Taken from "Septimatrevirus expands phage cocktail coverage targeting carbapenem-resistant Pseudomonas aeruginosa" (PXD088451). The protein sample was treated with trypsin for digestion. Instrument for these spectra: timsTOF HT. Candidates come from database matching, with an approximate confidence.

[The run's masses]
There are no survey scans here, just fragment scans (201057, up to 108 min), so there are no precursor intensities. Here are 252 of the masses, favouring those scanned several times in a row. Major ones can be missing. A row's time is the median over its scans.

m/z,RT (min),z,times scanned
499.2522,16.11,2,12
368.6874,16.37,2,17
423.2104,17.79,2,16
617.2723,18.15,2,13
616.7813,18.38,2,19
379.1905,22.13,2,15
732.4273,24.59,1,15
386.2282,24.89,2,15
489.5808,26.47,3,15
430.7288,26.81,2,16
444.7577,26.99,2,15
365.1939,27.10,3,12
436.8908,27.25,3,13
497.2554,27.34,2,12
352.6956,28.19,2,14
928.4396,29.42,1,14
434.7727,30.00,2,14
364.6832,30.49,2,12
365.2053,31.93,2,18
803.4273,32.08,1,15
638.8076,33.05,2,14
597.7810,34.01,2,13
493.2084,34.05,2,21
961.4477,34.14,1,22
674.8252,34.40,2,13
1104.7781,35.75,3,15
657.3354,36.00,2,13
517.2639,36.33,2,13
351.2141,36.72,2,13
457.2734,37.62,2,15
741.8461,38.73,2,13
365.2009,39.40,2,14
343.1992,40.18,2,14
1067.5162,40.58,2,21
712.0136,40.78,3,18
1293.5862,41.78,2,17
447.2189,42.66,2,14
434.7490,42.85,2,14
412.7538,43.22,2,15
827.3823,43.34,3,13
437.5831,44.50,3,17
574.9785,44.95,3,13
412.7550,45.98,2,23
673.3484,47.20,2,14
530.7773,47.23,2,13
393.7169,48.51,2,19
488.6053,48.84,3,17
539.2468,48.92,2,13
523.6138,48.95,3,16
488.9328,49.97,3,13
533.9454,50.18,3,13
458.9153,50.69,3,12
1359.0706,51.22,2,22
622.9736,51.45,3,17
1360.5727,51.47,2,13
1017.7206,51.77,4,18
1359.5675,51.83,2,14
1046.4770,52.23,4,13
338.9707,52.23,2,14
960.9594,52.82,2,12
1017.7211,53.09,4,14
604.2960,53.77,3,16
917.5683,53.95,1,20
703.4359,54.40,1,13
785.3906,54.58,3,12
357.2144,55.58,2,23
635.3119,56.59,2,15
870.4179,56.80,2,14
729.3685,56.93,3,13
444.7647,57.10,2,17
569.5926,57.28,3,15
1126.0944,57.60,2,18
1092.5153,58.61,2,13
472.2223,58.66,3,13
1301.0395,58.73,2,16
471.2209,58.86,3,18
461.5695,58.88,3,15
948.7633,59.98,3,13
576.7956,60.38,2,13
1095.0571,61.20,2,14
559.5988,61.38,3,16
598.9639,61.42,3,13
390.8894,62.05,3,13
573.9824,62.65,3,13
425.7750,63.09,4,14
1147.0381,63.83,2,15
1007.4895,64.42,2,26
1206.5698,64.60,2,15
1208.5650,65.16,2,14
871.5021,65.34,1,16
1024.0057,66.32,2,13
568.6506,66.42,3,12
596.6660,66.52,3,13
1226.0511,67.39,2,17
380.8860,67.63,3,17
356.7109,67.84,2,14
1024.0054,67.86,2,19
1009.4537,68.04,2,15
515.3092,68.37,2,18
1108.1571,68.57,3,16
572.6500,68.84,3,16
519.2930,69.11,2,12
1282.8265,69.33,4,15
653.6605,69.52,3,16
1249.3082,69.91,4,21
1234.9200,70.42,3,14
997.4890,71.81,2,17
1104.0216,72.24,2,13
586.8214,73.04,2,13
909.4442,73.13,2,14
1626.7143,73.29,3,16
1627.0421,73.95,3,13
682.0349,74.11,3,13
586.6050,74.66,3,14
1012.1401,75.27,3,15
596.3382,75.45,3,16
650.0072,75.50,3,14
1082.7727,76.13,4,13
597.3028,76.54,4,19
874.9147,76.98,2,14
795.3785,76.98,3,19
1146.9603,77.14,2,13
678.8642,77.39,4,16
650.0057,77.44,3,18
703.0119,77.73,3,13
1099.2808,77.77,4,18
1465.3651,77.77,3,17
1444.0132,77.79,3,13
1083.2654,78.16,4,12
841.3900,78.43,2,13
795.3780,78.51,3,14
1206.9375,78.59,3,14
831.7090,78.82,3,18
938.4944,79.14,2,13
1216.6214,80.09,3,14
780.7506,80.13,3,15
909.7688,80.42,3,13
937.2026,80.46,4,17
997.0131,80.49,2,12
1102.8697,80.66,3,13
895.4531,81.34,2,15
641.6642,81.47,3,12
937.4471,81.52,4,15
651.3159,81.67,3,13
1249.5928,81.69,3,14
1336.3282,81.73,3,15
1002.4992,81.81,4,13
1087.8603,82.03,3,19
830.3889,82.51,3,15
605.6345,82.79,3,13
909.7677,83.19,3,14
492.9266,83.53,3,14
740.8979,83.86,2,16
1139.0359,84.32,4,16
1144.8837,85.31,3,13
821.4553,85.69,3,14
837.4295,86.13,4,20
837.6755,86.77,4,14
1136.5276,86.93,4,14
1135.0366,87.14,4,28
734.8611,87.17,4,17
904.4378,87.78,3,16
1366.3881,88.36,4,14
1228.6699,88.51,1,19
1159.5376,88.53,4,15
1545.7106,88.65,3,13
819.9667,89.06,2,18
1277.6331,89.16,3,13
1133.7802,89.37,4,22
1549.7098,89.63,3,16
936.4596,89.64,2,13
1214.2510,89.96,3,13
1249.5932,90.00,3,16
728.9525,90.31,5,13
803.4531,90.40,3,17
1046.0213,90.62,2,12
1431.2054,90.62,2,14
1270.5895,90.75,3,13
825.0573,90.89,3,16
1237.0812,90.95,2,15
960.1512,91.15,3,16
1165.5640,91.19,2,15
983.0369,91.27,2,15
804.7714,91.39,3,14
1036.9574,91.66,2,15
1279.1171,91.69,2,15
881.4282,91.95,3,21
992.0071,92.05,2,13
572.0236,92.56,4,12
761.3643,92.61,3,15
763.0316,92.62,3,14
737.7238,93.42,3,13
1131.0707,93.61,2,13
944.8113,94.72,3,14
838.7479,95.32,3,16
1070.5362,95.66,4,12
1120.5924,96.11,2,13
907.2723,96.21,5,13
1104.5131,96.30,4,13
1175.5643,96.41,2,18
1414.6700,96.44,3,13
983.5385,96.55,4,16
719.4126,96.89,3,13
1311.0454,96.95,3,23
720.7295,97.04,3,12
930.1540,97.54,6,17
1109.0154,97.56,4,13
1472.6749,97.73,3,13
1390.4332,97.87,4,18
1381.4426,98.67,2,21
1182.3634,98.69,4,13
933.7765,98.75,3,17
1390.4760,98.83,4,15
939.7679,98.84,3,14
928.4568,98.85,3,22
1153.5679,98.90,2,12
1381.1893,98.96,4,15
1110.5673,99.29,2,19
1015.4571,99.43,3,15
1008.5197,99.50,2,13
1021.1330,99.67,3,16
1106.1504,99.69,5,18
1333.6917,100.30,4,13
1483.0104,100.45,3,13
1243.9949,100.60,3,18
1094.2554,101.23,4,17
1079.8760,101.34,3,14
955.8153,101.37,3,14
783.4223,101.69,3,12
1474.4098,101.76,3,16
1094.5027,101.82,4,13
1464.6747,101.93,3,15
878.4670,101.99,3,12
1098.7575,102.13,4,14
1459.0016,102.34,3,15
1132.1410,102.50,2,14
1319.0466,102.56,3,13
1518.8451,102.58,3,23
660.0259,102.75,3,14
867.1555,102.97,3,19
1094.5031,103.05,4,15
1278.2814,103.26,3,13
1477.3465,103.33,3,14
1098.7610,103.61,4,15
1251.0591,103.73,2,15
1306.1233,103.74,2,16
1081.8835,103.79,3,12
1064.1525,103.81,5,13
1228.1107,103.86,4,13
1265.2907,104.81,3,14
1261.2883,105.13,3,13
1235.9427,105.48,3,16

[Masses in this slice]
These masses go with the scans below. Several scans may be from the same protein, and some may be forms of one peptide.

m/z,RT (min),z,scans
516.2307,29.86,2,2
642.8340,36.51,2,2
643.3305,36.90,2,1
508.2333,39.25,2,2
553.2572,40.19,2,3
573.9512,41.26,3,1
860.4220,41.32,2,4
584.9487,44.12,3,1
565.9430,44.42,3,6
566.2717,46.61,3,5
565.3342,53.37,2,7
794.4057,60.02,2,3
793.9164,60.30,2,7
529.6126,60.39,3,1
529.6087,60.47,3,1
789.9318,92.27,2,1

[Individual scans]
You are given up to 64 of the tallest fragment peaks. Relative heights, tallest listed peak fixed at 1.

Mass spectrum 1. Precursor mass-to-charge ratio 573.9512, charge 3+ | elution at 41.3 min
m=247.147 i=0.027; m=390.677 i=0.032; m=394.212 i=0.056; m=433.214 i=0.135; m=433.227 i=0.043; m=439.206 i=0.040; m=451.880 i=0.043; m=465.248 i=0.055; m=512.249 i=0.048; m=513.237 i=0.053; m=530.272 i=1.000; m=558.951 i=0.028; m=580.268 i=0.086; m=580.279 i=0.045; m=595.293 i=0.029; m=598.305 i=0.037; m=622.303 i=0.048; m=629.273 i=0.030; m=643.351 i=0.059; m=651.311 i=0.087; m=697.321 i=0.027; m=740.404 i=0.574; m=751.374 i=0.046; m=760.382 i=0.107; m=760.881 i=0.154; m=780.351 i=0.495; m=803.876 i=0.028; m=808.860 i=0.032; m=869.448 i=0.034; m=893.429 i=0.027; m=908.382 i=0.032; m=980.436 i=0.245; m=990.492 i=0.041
Peak labels:
m/z 433.214: y4
m/z 530.272: y5 +P
m/z 643.351: y6 +L
m/z 740.404: y7 +P
m/z 869.448: y8 +E
m/z 760.382: y15^2
m/z 780.351: b8
m/z 980.436: b10 +AE
m/z 513.237: y5-17
m/z 751.374: y15-18^2
m/z 465.248: internal PPAQA
m/z 580.268: internal PPAQAD
m/z 760.881: y15^2 13C
Best match: AEPPAQADAEPLPSGNR, high

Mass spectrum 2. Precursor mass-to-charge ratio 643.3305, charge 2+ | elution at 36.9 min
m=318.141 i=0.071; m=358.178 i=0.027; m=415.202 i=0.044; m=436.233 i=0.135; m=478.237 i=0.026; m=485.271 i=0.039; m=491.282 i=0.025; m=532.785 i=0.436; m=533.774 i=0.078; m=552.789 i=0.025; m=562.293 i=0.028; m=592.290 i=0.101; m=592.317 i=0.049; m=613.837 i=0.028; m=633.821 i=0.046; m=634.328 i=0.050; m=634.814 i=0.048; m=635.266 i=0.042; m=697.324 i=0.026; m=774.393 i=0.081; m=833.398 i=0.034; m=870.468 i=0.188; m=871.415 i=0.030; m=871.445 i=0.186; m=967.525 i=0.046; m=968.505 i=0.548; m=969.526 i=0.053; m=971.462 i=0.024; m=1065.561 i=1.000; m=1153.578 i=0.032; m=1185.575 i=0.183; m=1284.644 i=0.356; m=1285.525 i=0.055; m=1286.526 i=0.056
Peak labels:
m/z 491.282: y5
m/z 774.393: y8 +PAN[+0.9840]
m/z 871.445: y9 +P
m/z 436.233: y9^2
m/z 968.505: y10 +P
m/z 1065.561: y11 +P
m/z 318.141: b3 +YGP
m/z 415.202: b4 +P
m/z 552.789: y12-18^2
m/z 634.328: precursor-18^2
m/z 634.814: precursor-17^2
Best match: YGPPPPAN[+0.9840]STGVK, moderate

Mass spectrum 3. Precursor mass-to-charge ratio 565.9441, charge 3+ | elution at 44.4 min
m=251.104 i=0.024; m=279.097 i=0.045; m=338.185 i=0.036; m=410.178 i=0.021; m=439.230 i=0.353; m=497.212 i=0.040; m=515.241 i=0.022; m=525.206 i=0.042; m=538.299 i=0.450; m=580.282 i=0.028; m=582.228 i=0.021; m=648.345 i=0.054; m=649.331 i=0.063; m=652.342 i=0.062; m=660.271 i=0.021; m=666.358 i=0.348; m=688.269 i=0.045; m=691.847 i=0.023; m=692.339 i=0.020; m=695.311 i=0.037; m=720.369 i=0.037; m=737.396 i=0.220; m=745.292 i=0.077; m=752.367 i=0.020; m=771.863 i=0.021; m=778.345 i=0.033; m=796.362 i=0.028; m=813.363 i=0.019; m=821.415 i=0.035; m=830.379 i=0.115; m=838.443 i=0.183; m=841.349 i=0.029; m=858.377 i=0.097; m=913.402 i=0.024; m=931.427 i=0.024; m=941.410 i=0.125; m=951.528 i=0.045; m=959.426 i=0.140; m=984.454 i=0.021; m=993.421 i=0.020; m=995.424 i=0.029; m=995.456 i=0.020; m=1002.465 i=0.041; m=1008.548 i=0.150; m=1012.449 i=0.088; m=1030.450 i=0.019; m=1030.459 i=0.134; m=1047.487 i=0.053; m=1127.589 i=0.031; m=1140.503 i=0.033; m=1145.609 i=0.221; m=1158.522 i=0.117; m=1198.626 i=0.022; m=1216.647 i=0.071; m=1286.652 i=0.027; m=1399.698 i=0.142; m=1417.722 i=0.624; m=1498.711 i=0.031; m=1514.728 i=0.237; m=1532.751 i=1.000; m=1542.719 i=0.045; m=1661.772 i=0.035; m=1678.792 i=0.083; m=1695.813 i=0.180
Peak labels:
m/z 338.185: y2 +YR
m/z 439.230: y3 +T
m/z 538.299: y4 +V
m/z 666.358: y5 +Q
m/z 737.396: y6 +A
m/z 838.443: y7 +T
m/z 951.528: y8 +L
m/z 1008.548: y9 +G
m/z 1145.609: y10 +H
m/z 1216.647: y11 +A
m/z 652.342: y12^2 +S
m/z 1417.722: y13 +N
m/z 1532.751: y14 +D
m/z 279.097: b2 +YD
m/z 688.269: b6
m/z 745.292: b7 +G
m/z 858.377: b8 +L
m/z 959.426: b9 +T
m/z 1030.459: b10 +A
m/z 1158.522: b11 +Q
m/z 648.345: y5-18
m/z 649.331: y5-17
m/z 720.369: y6-17
m/z 821.415: y7-17
m/z 1127.589: y10-18
m/z 1198.626: y11-18
m/z 1286.652: y12-17
m/z 1514.728: y14-18
m/z 841.349: b8-17
m/z 941.410: b9-18
m/z 1012.449: b10-18
m/z 1140.503: b11-18
m/z 251.104: a2
m/z 660.271: a6
m/z 830.379: a8
m/z 931.427: a9
m/z 1002.465: a10
m/z 1695.813: precursor
m/z 410.178: internal NSAH
Best match: YDNSAHGLTAQVTYR, very high

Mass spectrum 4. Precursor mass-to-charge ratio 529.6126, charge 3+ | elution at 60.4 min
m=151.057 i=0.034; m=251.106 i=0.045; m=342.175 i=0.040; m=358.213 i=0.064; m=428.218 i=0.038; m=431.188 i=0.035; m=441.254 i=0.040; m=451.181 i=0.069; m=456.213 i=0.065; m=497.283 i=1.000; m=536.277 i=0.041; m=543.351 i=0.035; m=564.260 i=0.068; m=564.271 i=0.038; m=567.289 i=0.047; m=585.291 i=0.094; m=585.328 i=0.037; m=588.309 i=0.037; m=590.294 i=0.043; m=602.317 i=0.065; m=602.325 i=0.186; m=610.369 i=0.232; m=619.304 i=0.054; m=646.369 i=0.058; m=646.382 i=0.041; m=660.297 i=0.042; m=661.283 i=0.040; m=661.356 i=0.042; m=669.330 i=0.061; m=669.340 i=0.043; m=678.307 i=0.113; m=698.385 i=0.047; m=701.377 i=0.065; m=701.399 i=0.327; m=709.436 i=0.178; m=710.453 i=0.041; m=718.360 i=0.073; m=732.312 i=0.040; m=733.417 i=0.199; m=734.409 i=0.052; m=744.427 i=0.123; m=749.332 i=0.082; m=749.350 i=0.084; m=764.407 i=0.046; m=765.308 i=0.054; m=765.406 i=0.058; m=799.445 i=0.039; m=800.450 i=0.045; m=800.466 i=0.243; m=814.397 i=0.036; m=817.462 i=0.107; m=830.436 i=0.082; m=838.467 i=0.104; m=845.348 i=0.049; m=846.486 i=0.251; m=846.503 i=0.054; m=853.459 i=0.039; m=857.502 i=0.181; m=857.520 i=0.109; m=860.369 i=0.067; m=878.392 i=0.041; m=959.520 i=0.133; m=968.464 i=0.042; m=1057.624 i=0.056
Peak labels:
m/z 497.283: y4
m/z 610.369: y5 +I
m/z 709.436: y6 +V
m/z 838.467: y7 +E
m/z 251.106: b2 +YS
m/z 451.181: b4 +AE
m/z 564.271: b5 +I
m/z 678.307: b6 +N
m/z 749.350: b7 +A
m/z 878.392: b8 +E
m/z 660.297: b6-18
m/z 661.283: b6-17
m/z 732.312: b7-17
m/z 860.369: b8-18
m/z 536.277: a5
m/z 428.218: internal AEIN
Best match: YSAEINAEVIPQPR, very high

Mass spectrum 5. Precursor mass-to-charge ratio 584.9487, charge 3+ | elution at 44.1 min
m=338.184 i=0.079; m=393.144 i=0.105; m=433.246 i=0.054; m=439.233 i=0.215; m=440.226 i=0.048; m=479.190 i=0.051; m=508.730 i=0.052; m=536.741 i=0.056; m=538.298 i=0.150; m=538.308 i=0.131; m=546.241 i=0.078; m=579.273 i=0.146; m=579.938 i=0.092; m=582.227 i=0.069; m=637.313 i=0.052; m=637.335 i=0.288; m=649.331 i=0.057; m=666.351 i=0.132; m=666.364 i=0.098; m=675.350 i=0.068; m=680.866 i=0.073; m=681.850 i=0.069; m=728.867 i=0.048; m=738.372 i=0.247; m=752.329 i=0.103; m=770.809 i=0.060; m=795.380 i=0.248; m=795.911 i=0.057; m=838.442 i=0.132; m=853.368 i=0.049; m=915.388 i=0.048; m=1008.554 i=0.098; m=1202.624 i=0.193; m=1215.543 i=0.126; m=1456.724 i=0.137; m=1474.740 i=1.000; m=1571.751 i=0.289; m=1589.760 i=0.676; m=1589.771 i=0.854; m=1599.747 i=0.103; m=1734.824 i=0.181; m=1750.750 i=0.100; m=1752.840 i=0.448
Against scan 3, the neutral mass is about 57.01 Da heavier. The peaks in common include scan 3's y2, y3, y4, y5, y7 and y9. Shifted by that mass: scan 3's b8 to 915.388, b11 to 1215.543, y10 to 1202.624, y13 to 1474.740, y14 to 1589.771.
Peak labels:
m/z 338.184: y2 +YR
m/z 439.233: y3 +T
m/z 538.298: y4 +V
m/z 666.351: y5 +Q
m/z 838.442: y7 +TA
m/z 1008.554: y9 +GL
m/z 1202.624: y10 +H[+57.0215]
m/z 637.335: y11^2 +A
m/z 1474.740: y13 +NS
m/z 1589.771: y14 +D
m/z 795.380: y14^2
m/z 393.144: b3 +YDN
m/z 915.388: b8
m/z 508.730: b9^2 +T
m/z 1215.543: b11 +AQ
m/z 649.331: y5-17
m/z 1456.724: y13-18
m/z 728.867: y13-18^2
m/z 1571.751: y14-18
m/z 579.273: precursor-17^3
m/z 1752.840: precursor
Best match: YDNSAH[+57.0215]GLTAQVTYR, moderate

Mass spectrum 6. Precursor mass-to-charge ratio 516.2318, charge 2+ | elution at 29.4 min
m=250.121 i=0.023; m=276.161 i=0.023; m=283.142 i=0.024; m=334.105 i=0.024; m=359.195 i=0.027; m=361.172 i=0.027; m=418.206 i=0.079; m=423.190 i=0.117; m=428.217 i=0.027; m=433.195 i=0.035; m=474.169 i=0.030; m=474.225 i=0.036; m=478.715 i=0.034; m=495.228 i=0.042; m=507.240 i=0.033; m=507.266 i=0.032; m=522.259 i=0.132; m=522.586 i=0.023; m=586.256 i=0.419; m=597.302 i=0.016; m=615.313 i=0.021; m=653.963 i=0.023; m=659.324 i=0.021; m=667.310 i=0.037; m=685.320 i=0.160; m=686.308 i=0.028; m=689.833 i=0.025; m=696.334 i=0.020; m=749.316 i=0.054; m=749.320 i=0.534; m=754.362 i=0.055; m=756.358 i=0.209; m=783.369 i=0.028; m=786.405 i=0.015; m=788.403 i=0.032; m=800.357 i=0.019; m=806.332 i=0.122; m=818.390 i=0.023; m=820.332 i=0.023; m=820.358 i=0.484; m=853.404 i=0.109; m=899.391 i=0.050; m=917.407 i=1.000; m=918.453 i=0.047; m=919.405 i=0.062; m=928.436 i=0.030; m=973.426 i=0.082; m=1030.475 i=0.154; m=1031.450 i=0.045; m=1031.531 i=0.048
Peak labels:
m/z 276.161: y2 +EK
m/z 423.190: y3 +M[+15.9949]
m/z 586.256: y4 +Y
m/z 749.316: y5 +Y
m/z 820.358: y6 +A
m/z 917.407: y7 +P
m/z 283.142: b4
m/z 359.195: y3-64
m/z 522.259: y4-64
m/z 685.320: y5-64
m/z 756.358: y6-64
m/z 899.391: y7-18
m/z 478.715: y8-18^2
m/z 1031.450: precursor
m/z 474.169: internal YYM[+15.9949]
m/z 495.228: internal PAYY
Best match: GGPAYYM[+15.9949]EK, very high

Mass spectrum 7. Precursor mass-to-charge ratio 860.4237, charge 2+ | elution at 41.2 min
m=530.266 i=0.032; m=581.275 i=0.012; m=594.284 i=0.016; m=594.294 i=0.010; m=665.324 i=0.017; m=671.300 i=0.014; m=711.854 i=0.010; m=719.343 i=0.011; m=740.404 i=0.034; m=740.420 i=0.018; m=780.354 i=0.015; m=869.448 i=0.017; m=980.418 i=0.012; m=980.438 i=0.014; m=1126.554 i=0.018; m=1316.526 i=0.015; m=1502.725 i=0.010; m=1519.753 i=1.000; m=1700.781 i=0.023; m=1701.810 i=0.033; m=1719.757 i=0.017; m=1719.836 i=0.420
The same neutral mass as scan 1, in a different charge state and at about the same time. The peaks in common include scan 1's b8, b10, y5, y7 and y8.
Peak labels:
m/z 530.266: y5
m/z 740.404: y7 +PL
m/z 869.448: y8 +E
m/z 1126.554: y11 +ADA
m/z 711.854: y14^2 +PAQ
m/z 1519.753: y15 +P
m/z 594.284: b6
m/z 665.324: b7 +A
m/z 780.354: b8 +D
m/z 980.438: b10 +AE
m/z 1502.725: y15-17
m/z 1719.836: precursor
Best match: AEPPAQADAEPLPSGNR, very high

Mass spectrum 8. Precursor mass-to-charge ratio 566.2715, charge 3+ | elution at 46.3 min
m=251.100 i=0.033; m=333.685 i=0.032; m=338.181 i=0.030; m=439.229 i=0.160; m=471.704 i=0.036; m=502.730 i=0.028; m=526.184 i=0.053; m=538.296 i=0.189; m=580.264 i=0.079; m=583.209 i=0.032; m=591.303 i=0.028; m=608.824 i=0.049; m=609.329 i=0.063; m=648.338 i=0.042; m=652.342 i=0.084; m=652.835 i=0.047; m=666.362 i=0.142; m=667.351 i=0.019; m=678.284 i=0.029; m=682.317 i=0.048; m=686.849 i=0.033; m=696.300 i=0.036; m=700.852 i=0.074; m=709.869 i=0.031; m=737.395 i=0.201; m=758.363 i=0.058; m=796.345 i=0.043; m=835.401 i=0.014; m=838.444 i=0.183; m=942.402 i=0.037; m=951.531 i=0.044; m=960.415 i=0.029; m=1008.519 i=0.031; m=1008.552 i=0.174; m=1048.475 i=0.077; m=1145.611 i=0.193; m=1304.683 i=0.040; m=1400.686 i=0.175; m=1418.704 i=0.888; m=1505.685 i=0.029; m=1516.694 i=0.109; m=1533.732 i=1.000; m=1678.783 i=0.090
Compared with scan 3, this peptide measures about 0.98 Da heavier. Recurring here: scan 3's y4, y5, y6, y7, y8, y9, y10 and y12^2. Moved by the same mass: that scan's b9 to 960.415, y13 to 1418.704, y14 to 1533.732.
Peak labels:
m/z 338.181: y2 +YR
m/z 439.229: y3 +T
m/z 538.296: y4 +V
m/z 666.362: y5 +Q
m/z 333.685: y5^2
m/z 737.395: y6 +A
m/z 838.444: y7 +T
m/z 951.531: y8 +L
m/z 1008.552: y9 +G
m/z 1145.611: y10 +H
m/z 608.824: y11^2 +A
m/z 652.342: y12^2 +S
m/z 1418.704: y13 +N[+0.9840]
m/z 709.869: y13^2
m/z 1533.732: y14 +D
m/z 960.415: b9
m/z 580.264: b11^2 +AQ
m/z 648.338: y5-18
m/z 1400.686: y13-18
m/z 700.852: y13-18^2
m/z 1516.694: y14-17
m/z 758.363: y14-18^2
m/z 942.402: b9-18
m/z 471.704: b9-18^2
m/z 251.100: a2
m/z 609.329: y11^2 13C
Best match: YDN[+0.9840]SAHGLTAQVTYR, high

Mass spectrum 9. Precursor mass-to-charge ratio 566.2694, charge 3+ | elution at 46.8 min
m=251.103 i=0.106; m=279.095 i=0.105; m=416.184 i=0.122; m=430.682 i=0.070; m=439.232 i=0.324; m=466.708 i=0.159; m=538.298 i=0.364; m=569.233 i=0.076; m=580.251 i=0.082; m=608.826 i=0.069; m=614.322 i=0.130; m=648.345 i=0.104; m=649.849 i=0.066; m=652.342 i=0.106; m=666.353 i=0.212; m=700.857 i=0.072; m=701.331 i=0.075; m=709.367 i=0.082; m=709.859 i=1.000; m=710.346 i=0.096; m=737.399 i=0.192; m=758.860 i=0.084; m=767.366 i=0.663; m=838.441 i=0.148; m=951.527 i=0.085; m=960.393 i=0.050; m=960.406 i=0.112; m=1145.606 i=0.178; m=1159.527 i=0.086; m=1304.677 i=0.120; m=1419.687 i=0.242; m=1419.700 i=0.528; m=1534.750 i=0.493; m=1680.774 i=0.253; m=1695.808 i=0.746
The same precursor as scan 8 and at about the same time. Recurring here: that scan's y5, y6, y7, y8, y10, y11^2, y12^2 and y13^2.
Peak labels:
m/z 439.232: y3 +TYR
m/z 538.298: y4 +V
m/z 666.353: y5 +Q
m/z 737.399: y6 +A
m/z 838.441: y7 +T
m/z 951.527: y8 +L
m/z 1145.606: y10 +HG
m/z 608.826: y11^2 +A
m/z 652.342: y12^2 +S
m/z 709.859: y13^2 +N[+0.9840]
m/z 767.366: y14^2 +D
m/z 279.095: b2 +YD
m/z 960.406: b9
m/z 580.251: b11^2 +AQ
m/z 648.345: y5-18
m/z 700.857: y13-18^2
m/z 701.331: y13-17^2
m/z 758.860: y14-17^2
m/z 251.103: a2
Best match: YDN[+0.9840]SAHGLTAQVTYR, very high

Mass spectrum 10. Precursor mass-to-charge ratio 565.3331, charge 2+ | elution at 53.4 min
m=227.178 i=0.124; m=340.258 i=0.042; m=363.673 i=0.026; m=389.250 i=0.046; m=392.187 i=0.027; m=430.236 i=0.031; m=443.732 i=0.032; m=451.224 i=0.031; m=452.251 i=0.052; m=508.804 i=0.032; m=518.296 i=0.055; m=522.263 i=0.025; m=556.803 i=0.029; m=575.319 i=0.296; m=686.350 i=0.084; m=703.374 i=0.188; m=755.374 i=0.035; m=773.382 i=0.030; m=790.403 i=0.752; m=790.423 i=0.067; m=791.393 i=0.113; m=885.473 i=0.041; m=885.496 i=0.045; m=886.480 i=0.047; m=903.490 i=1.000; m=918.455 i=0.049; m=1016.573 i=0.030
Peak labels:
m/z 389.250: y3 +TLR
m/z 518.296: y4 +E
m/z 575.319: y5 +G
m/z 703.374: y6 +Q
m/z 790.403: y7 +S
m/z 903.490: y8 +L
m/z 452.251: y8^2
m/z 1016.573: y9 +I
m/z 227.178: b2 +LI
m/z 340.258: b3 +L
m/z 686.350: y6-17
m/z 773.382: y7-17
m/z 885.473: y8-18
m/z 886.480: y8-17
m/z 443.732: y8-17^2
Best match: LILSQGETLR, very high

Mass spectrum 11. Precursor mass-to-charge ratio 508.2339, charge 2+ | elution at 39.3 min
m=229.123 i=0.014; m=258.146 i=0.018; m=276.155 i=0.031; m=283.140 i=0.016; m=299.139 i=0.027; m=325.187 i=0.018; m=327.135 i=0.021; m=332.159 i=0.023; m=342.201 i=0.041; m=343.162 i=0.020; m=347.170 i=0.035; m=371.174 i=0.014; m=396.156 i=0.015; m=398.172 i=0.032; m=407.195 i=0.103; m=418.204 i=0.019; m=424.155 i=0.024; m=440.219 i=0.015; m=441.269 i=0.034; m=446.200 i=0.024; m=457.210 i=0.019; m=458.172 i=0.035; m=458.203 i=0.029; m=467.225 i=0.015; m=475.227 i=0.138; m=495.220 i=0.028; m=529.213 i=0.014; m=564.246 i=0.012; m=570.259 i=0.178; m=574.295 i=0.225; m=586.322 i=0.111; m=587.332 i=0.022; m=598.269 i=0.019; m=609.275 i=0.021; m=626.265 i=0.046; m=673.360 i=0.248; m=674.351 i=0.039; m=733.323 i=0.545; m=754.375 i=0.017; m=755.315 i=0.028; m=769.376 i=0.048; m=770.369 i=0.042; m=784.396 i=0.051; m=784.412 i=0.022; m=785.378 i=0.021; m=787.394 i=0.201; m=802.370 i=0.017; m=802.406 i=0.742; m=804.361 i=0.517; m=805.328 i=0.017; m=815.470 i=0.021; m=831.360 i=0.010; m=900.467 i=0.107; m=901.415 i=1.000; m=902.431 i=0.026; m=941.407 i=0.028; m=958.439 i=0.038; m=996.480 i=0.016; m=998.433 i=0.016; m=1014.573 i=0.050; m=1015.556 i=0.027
Relative to scan 6, this peptide measures about 16.00 Da lighter. Shared peaks include that scan's b4 and y2. Shifted by that mass: scan 6's y3 to 407.195, y4 to 570.259, y5 to 733.323, y6 to 804.361, y7 to 901.415.
Peak labels:
m/z 276.155: y2 +EK
m/z 407.195: y3 +M
m/z 570.259: y4 +Y
m/z 733.323: y5 +Y
m/z 804.361: y6 +A
m/z 901.415: y7 +P
m/z 958.439: y8 +G
m/z 283.140: b4
m/z 446.200: b5 +Y
m/z 258.146: y2-18
m/z 941.407: y8-17
m/z 299.139: internal YY-28
m/z 327.135: internal YY
m/z 332.159: internal PAY
m/z 398.172: internal AYY
m/z 424.155: internal YME
m/z 458.172: internal YYM
m/z 529.213: internal AYYM
m/z 626.265: internal PAYYM
Best match: GGPAYYMEK, very high

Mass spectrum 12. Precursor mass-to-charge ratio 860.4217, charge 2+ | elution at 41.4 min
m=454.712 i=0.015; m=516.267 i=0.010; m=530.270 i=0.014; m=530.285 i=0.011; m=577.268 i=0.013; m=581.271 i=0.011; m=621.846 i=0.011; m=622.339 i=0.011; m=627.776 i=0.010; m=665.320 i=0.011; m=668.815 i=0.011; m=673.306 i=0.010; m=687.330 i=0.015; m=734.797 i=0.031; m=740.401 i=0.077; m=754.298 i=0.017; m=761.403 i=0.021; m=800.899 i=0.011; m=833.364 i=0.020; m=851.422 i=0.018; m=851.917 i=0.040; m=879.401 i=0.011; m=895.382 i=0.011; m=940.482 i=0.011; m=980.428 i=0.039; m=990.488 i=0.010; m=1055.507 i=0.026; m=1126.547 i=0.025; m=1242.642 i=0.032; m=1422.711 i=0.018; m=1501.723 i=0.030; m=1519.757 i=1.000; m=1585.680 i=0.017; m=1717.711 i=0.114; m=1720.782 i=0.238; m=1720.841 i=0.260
The same neutral mass as scan 1, in a different charge state and at about the same time. The peaks in common include that scan's b10, y5 and y7.
Peak labels:
m/z 530.270: y5
m/z 740.401: y7 +PL
m/z 940.482: y9 +AE
m/z 1055.507: y10 +D
m/z 1126.547: y11 +A
m/z 1519.757: y15
m/z 665.320: b7
m/z 980.428: b10 +DAE
m/z 1501.723: y15-18
Best match: AEPPAQADAEPLPSGNR, high

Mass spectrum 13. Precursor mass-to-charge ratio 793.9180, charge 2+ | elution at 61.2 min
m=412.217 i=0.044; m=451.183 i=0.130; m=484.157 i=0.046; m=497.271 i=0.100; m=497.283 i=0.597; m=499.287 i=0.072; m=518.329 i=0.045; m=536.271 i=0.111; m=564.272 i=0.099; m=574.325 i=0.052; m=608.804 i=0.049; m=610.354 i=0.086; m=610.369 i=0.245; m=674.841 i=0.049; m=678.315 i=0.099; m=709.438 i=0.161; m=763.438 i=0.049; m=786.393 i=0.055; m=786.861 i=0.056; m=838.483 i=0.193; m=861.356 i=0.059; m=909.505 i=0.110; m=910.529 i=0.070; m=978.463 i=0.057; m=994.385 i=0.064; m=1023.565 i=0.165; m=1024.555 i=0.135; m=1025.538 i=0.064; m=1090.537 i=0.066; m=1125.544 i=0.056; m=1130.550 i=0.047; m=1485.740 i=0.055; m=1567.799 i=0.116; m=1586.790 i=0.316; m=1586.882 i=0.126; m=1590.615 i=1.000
Same neutral mass as scan 4, in a different charge state. The peaks in common include scan 4's b4, b5, b6, y4, y5, y6 and y7.
Peak labels:
m/z 497.283: y4
m/z 610.369: y5 +I
m/z 709.438: y6 +V
m/z 838.483: y7 +E
m/z 909.505: y8 +A
m/z 1023.565: y9 +N
m/z 451.183: b4
m/z 564.272: b5 +I
m/z 678.315: b6 +N
m/z 1090.537: b10
m/z 861.356: b8-17
m/z 536.271: a5
Best match: YSAEINAEVIPQPR, very high

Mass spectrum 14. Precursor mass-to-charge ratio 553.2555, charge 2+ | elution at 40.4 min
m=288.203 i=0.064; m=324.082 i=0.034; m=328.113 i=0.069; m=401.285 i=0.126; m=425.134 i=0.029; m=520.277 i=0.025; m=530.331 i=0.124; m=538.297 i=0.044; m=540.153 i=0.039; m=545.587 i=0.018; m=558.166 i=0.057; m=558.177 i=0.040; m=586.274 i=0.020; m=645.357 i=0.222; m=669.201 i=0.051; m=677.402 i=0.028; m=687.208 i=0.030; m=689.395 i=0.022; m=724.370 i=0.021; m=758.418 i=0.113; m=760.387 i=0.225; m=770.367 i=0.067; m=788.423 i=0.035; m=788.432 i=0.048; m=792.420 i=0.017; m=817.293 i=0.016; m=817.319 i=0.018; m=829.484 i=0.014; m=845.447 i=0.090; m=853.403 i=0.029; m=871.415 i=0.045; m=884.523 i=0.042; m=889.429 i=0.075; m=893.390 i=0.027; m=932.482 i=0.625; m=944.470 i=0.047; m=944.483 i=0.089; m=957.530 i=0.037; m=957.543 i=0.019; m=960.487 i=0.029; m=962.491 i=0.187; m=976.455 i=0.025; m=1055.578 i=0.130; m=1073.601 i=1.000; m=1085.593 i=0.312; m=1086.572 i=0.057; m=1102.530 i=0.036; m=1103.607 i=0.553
Peak labels:
m/z 288.203: y2 +IR
m/z 401.285: y3 +L
m/z 530.331: y4 +E
m/z 645.357: y5 +D
m/z 760.387: y6 +D
m/z 889.429: y7 +E
m/z 976.455: y8 +S
m/z 871.415: y7-18
m/z 328.113: b3-18
m/z 558.166: b5-18
m/z 687.208: b6-18
Best match: ESEDDELIR, very high
Source protein: Phage protein (A0A7T0M773, Pseudomonas phage Epa15)

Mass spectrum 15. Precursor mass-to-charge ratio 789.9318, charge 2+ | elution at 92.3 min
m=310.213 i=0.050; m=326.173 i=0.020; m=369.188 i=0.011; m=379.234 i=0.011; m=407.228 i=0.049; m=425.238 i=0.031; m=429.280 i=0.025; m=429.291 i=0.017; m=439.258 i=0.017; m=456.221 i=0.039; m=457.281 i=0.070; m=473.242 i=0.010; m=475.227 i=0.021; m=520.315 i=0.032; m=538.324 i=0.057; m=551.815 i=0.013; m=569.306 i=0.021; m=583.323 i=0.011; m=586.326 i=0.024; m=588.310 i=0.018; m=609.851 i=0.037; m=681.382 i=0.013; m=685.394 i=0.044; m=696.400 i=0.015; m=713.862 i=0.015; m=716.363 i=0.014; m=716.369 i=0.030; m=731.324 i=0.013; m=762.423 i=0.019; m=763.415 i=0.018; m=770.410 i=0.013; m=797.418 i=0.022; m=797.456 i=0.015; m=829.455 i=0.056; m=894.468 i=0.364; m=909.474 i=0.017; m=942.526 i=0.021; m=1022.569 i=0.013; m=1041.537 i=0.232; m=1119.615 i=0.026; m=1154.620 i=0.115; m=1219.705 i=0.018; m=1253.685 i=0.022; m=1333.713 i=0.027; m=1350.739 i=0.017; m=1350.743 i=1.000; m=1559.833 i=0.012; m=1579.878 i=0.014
Peak labels:
m/z 369.188: y3 +HVN
m/z 456.221: y4 +S
m/z 569.306: y5 +I
m/z 797.418: y7 +DL
m/z 894.468: y8 +P
m/z 1041.537: y9 +F
m/z 1154.620: y10 +I
m/z 1253.685: y11 +V
m/z 1350.743: y12 +P
m/z 326.173: b3 +EVP
m/z 425.238: b4 +V
m/z 538.324: b5 +I
m/z 685.394: b6 +F
m/z 1333.713: y12-17
m/z 407.228: b4-18
m/z 520.315: b5-18
m/z 310.213: internal PVI
m/z 439.258: internal PDLI
m/z 457.281: internal PVIF
m/z 473.242: internal IFPD
Best match: EVPVIFPDLISHVN, very high
Source protein: Phage protein (A0A7T0M773, Pseudomonas phage Epa15)

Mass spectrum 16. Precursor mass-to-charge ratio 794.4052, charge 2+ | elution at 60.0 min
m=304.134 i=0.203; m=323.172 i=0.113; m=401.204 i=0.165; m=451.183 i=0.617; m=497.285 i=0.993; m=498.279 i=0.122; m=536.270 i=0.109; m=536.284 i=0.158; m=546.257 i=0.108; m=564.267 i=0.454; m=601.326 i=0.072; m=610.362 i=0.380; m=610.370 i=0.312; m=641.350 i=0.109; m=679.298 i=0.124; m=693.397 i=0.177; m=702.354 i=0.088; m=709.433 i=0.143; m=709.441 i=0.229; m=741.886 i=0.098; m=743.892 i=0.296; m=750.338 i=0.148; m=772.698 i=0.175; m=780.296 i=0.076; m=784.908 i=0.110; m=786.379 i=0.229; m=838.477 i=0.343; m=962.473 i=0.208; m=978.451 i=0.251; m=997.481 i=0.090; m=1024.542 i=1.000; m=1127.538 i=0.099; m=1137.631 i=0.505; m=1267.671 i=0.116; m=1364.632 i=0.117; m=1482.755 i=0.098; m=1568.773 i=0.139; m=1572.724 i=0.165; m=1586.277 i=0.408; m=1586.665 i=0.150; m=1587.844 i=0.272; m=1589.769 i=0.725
Against scan 13, the neutral mass is about 0.97 Da heavier. Shared peaks include that scan's b4, b5, y4, y5, y6 and y7. Shifted by that mass: scan 13's b6 to 679.298, y9 to 1024.542.
Peak labels:
m/z 497.285: y4
m/z 610.370: y5 +I
m/z 709.433: y6 +V
m/z 838.477: y7 +E
m/z 1024.542: y9 +N[+0.9840]A
m/z 1137.631: y10 +I
m/z 451.183: b4
m/z 564.267: b5 +I
m/z 679.298: b6 +N[+0.9840]
m/z 750.338: b7 +A
m/z 978.451: b9 +EV
m/z 304.134: b3-18
m/z 546.257: b5-18
m/z 536.270: a5
m/z 323.172: internal PQP
m/z 401.204: internal SAEI
Best match: YSAEIN[+0.9840]AEVIPQPR, very high

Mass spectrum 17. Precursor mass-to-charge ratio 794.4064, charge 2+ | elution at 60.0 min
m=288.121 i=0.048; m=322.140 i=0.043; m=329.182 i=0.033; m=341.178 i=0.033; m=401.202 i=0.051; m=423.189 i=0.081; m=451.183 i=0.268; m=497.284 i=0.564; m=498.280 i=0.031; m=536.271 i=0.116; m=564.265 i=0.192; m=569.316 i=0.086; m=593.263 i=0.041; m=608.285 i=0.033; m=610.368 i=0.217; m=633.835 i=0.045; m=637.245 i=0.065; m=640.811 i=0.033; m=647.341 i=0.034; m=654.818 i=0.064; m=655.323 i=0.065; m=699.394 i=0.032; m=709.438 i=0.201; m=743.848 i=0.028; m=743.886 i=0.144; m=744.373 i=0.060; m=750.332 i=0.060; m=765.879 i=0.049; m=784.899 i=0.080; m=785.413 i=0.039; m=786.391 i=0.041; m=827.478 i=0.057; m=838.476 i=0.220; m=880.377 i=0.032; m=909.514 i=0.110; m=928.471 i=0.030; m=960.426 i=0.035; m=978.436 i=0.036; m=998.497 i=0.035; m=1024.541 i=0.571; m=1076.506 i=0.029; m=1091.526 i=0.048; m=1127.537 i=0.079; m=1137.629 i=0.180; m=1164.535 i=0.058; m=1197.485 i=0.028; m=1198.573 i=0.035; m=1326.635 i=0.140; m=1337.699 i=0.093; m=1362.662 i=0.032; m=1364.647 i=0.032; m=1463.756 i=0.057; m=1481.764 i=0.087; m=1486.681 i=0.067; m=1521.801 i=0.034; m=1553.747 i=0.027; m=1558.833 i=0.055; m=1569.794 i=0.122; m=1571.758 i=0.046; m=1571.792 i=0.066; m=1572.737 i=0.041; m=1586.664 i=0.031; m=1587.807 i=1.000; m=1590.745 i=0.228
The same precursor as scan 16 and at about the same time. Shared peaks include scan 16's b7, b9, y4, y5, y6, y7, y9 and y10.
Peak labels:
m/z 497.284: y4
m/z 610.368: y5 +I
m/z 709.438: y6 +V
m/z 838.476: y7 +E
m/z 909.514: y8 +A
m/z 1024.541: y9 +N[+0.9840]
m/z 1137.629: y10 +I
m/z 569.316: y10^2
m/z 633.835: y11^2 +E
m/z 1337.699: y12 +A
m/z 322.140: b3 +YSA
m/z 451.183: b4 +E
m/z 564.265: b5 +I
m/z 750.332: b7 +N[+0.9840]A
m/z 978.436: b9 +EV
m/z 1091.526: b10 +I
m/z 960.426: b9-18
m/z 423.189: a4
m/z 536.271: a5
m/z 1587.807: precursor
m/z 288.121: internal SAE
m/z 401.202: internal SAEI
Best match: YSAEIN[+0.9840]AEVIPQPR, very high

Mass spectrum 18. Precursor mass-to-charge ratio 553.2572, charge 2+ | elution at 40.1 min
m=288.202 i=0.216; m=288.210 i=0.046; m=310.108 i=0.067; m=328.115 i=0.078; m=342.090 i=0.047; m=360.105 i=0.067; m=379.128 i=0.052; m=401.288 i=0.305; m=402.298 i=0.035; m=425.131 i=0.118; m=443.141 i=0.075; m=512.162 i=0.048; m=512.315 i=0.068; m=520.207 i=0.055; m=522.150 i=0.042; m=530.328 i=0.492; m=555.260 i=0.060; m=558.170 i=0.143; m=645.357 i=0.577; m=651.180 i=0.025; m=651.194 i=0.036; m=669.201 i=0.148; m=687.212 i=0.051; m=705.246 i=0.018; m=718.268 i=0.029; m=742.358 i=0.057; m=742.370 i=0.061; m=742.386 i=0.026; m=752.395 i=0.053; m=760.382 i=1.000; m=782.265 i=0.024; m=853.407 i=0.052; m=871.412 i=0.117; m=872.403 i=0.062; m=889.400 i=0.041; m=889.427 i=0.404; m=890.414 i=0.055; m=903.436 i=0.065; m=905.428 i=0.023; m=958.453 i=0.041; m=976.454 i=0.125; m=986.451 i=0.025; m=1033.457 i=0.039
The same precursor as scan 14 and at about the same time. The peaks in common include scan 14's y2, y3, y4, y5, y6, y7 and y8.
Peak labels:
m/z 288.202: y2 +IR
m/z 401.288: y3 +L
m/z 530.328: y4 +E
m/z 645.357: y5 +D
m/z 760.382: y6 +D
m/z 889.427: y7 +E
m/z 976.454: y8 +S
m/z 512.315: y4-18
m/z 742.370: y6-18
m/z 871.412: y7-18
m/z 872.403: y7-17
m/z 958.453: y8-18
m/z 328.115: b3-18
m/z 443.141: b4-18
m/z 558.170: b5-18
m/z 687.212: b6-18
m/z 342.090: internal EDD-18
m/z 360.105: internal EDD
Best match: ESEDDELIR, very high
Source protein: Phage protein (A0A7T0M773, Pseudomonas phage Epa15)

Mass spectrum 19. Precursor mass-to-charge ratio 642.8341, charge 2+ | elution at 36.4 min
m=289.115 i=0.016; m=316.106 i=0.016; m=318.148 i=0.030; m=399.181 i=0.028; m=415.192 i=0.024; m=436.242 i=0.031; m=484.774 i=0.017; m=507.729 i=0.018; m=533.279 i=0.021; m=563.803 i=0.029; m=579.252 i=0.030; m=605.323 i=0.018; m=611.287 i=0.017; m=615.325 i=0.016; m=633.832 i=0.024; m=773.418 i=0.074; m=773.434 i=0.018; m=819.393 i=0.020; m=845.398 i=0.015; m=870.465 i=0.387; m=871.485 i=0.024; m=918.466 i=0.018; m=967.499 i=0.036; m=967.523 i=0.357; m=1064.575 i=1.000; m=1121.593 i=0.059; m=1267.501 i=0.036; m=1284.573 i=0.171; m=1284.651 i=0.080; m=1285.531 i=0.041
Peak labels:
m/z 605.323: y6
m/z 773.418: y8 +PA
m/z 870.465: y9 +P
m/z 967.523: y10 +P
m/z 1064.575: y11 +P
m/z 1121.593: y12 +G
m/z 318.148: b3 +YGP
m/z 415.192: b4 +P
m/z 633.832: precursor-18^2
m/z 1284.651: precursor
Best match: YGPPPPANSTGVK, very high

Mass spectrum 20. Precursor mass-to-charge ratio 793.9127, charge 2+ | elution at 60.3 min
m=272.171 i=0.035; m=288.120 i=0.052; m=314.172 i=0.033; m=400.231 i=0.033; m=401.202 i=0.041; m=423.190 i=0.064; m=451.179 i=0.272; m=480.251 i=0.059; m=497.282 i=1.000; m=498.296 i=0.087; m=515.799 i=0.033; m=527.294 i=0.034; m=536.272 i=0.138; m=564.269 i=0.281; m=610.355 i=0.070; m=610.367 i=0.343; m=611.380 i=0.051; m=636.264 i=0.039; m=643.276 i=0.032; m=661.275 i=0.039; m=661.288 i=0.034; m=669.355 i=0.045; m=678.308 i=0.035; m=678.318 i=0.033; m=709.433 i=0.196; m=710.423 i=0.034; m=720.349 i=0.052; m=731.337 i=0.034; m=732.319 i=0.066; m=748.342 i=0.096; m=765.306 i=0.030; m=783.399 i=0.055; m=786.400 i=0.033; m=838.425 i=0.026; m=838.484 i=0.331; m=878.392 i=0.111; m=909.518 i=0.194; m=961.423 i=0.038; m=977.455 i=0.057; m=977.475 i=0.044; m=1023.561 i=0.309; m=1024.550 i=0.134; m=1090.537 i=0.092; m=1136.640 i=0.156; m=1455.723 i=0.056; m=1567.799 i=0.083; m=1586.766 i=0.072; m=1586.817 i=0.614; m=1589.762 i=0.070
The same neutral mass as scan 4, in a different charge state and at about the same time. The peaks in common include scan 4's b4, b5, b6, b8, y4, y5, y6 and y7.
Peak labels:
m/z 272.171: y2 +PR
m/z 400.231: y3 +Q
m/z 497.282: y4 +P
m/z 610.367: y5 +I
m/z 709.433: y6 +V
m/z 838.484: y7 +E
m/z 909.518: y8 +A
m/z 1023.561: y9 +N
m/z 1136.640: y10 +I
m/z 451.179: b4
m/z 564.269: b5 +I
m/z 678.308: b6 +N
m/z 878.392: b8 +AE
m/z 977.455: b9 +V
m/z 1090.537: b10 +I
m/z 480.251: y4-17
m/z 661.288: b6-17
m/z 731.337: b7-18
m/z 732.319: b7-17
m/z 536.272: a5
m/z 1586.817: precursor
m/z 288.120: internal SAE
m/z 314.172: internal AEI
m/z 401.202: internal SAEI
Best match: YSAEINAEVIPQPR, very high

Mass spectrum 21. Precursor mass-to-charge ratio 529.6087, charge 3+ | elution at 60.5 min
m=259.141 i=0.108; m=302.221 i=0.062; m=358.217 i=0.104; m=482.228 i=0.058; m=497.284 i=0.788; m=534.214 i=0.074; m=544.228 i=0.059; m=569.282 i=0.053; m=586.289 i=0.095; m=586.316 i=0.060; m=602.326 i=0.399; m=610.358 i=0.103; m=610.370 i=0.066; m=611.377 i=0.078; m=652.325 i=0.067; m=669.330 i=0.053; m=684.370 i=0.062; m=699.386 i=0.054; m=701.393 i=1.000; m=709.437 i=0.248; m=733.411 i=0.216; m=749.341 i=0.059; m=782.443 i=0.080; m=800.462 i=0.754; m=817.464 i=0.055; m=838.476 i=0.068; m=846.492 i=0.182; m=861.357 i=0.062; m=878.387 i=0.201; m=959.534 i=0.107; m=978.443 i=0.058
The same neutral mass as scan 20, at another charge and at about the same time. The peaks in common include scan 20's b8, y4, y5, y6 and y7.
Peak labels:
m/z 497.284: y4
m/z 610.370: y5 +I
m/z 709.437: y6 +V
m/z 838.476: y7 +E
m/z 749.341: b7
m/z 878.387: b8 +E
m/z 861.357: b8-17
Best match: YSAEINAEVIPQPR, high

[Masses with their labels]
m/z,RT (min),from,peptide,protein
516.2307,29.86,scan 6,GGPAYYM[+15.9949]EK,-
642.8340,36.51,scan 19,YGPPPPANSTGVK,-
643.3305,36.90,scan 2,YGPPPPAN[+0.9840]STGVK (uncertain),-
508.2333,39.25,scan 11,GGPAYYMEK,-
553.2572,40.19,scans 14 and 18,ESEDDELIR,Phage protein (A0A7T0M773)
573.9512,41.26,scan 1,AEPPAQADAEPLPSGNR,-
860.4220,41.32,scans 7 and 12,AEPPAQADAEPLPSGNR,-
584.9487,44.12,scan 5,YDNSAH[+57.0215]GLTAQVTYR (uncertain),-
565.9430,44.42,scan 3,YDNSAHGLTAQVTYR,-
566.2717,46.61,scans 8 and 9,YDN[+0.9840]SAHGLTAQVTYR,-
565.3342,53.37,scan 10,LILSQGETLR,-
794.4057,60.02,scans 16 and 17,YSAEIN[+0.9840]AEVIPQPR,-
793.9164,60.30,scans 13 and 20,YSAEINAEVIPQPR,-
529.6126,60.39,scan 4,YSAEINAEVIPQPR,-
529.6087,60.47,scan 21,YSAEINAEVIPQPR,-
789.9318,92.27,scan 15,EVPVIFPDLISHVN,Phage protein (A0A7T0M773)

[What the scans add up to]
- Scans 14, 15 and 18: 2 peptides of Phage protein (A0A7T0M773, Pseudomonas phage Epa15). These scans cover residues 46-59 and 115-123 of its 133 residues.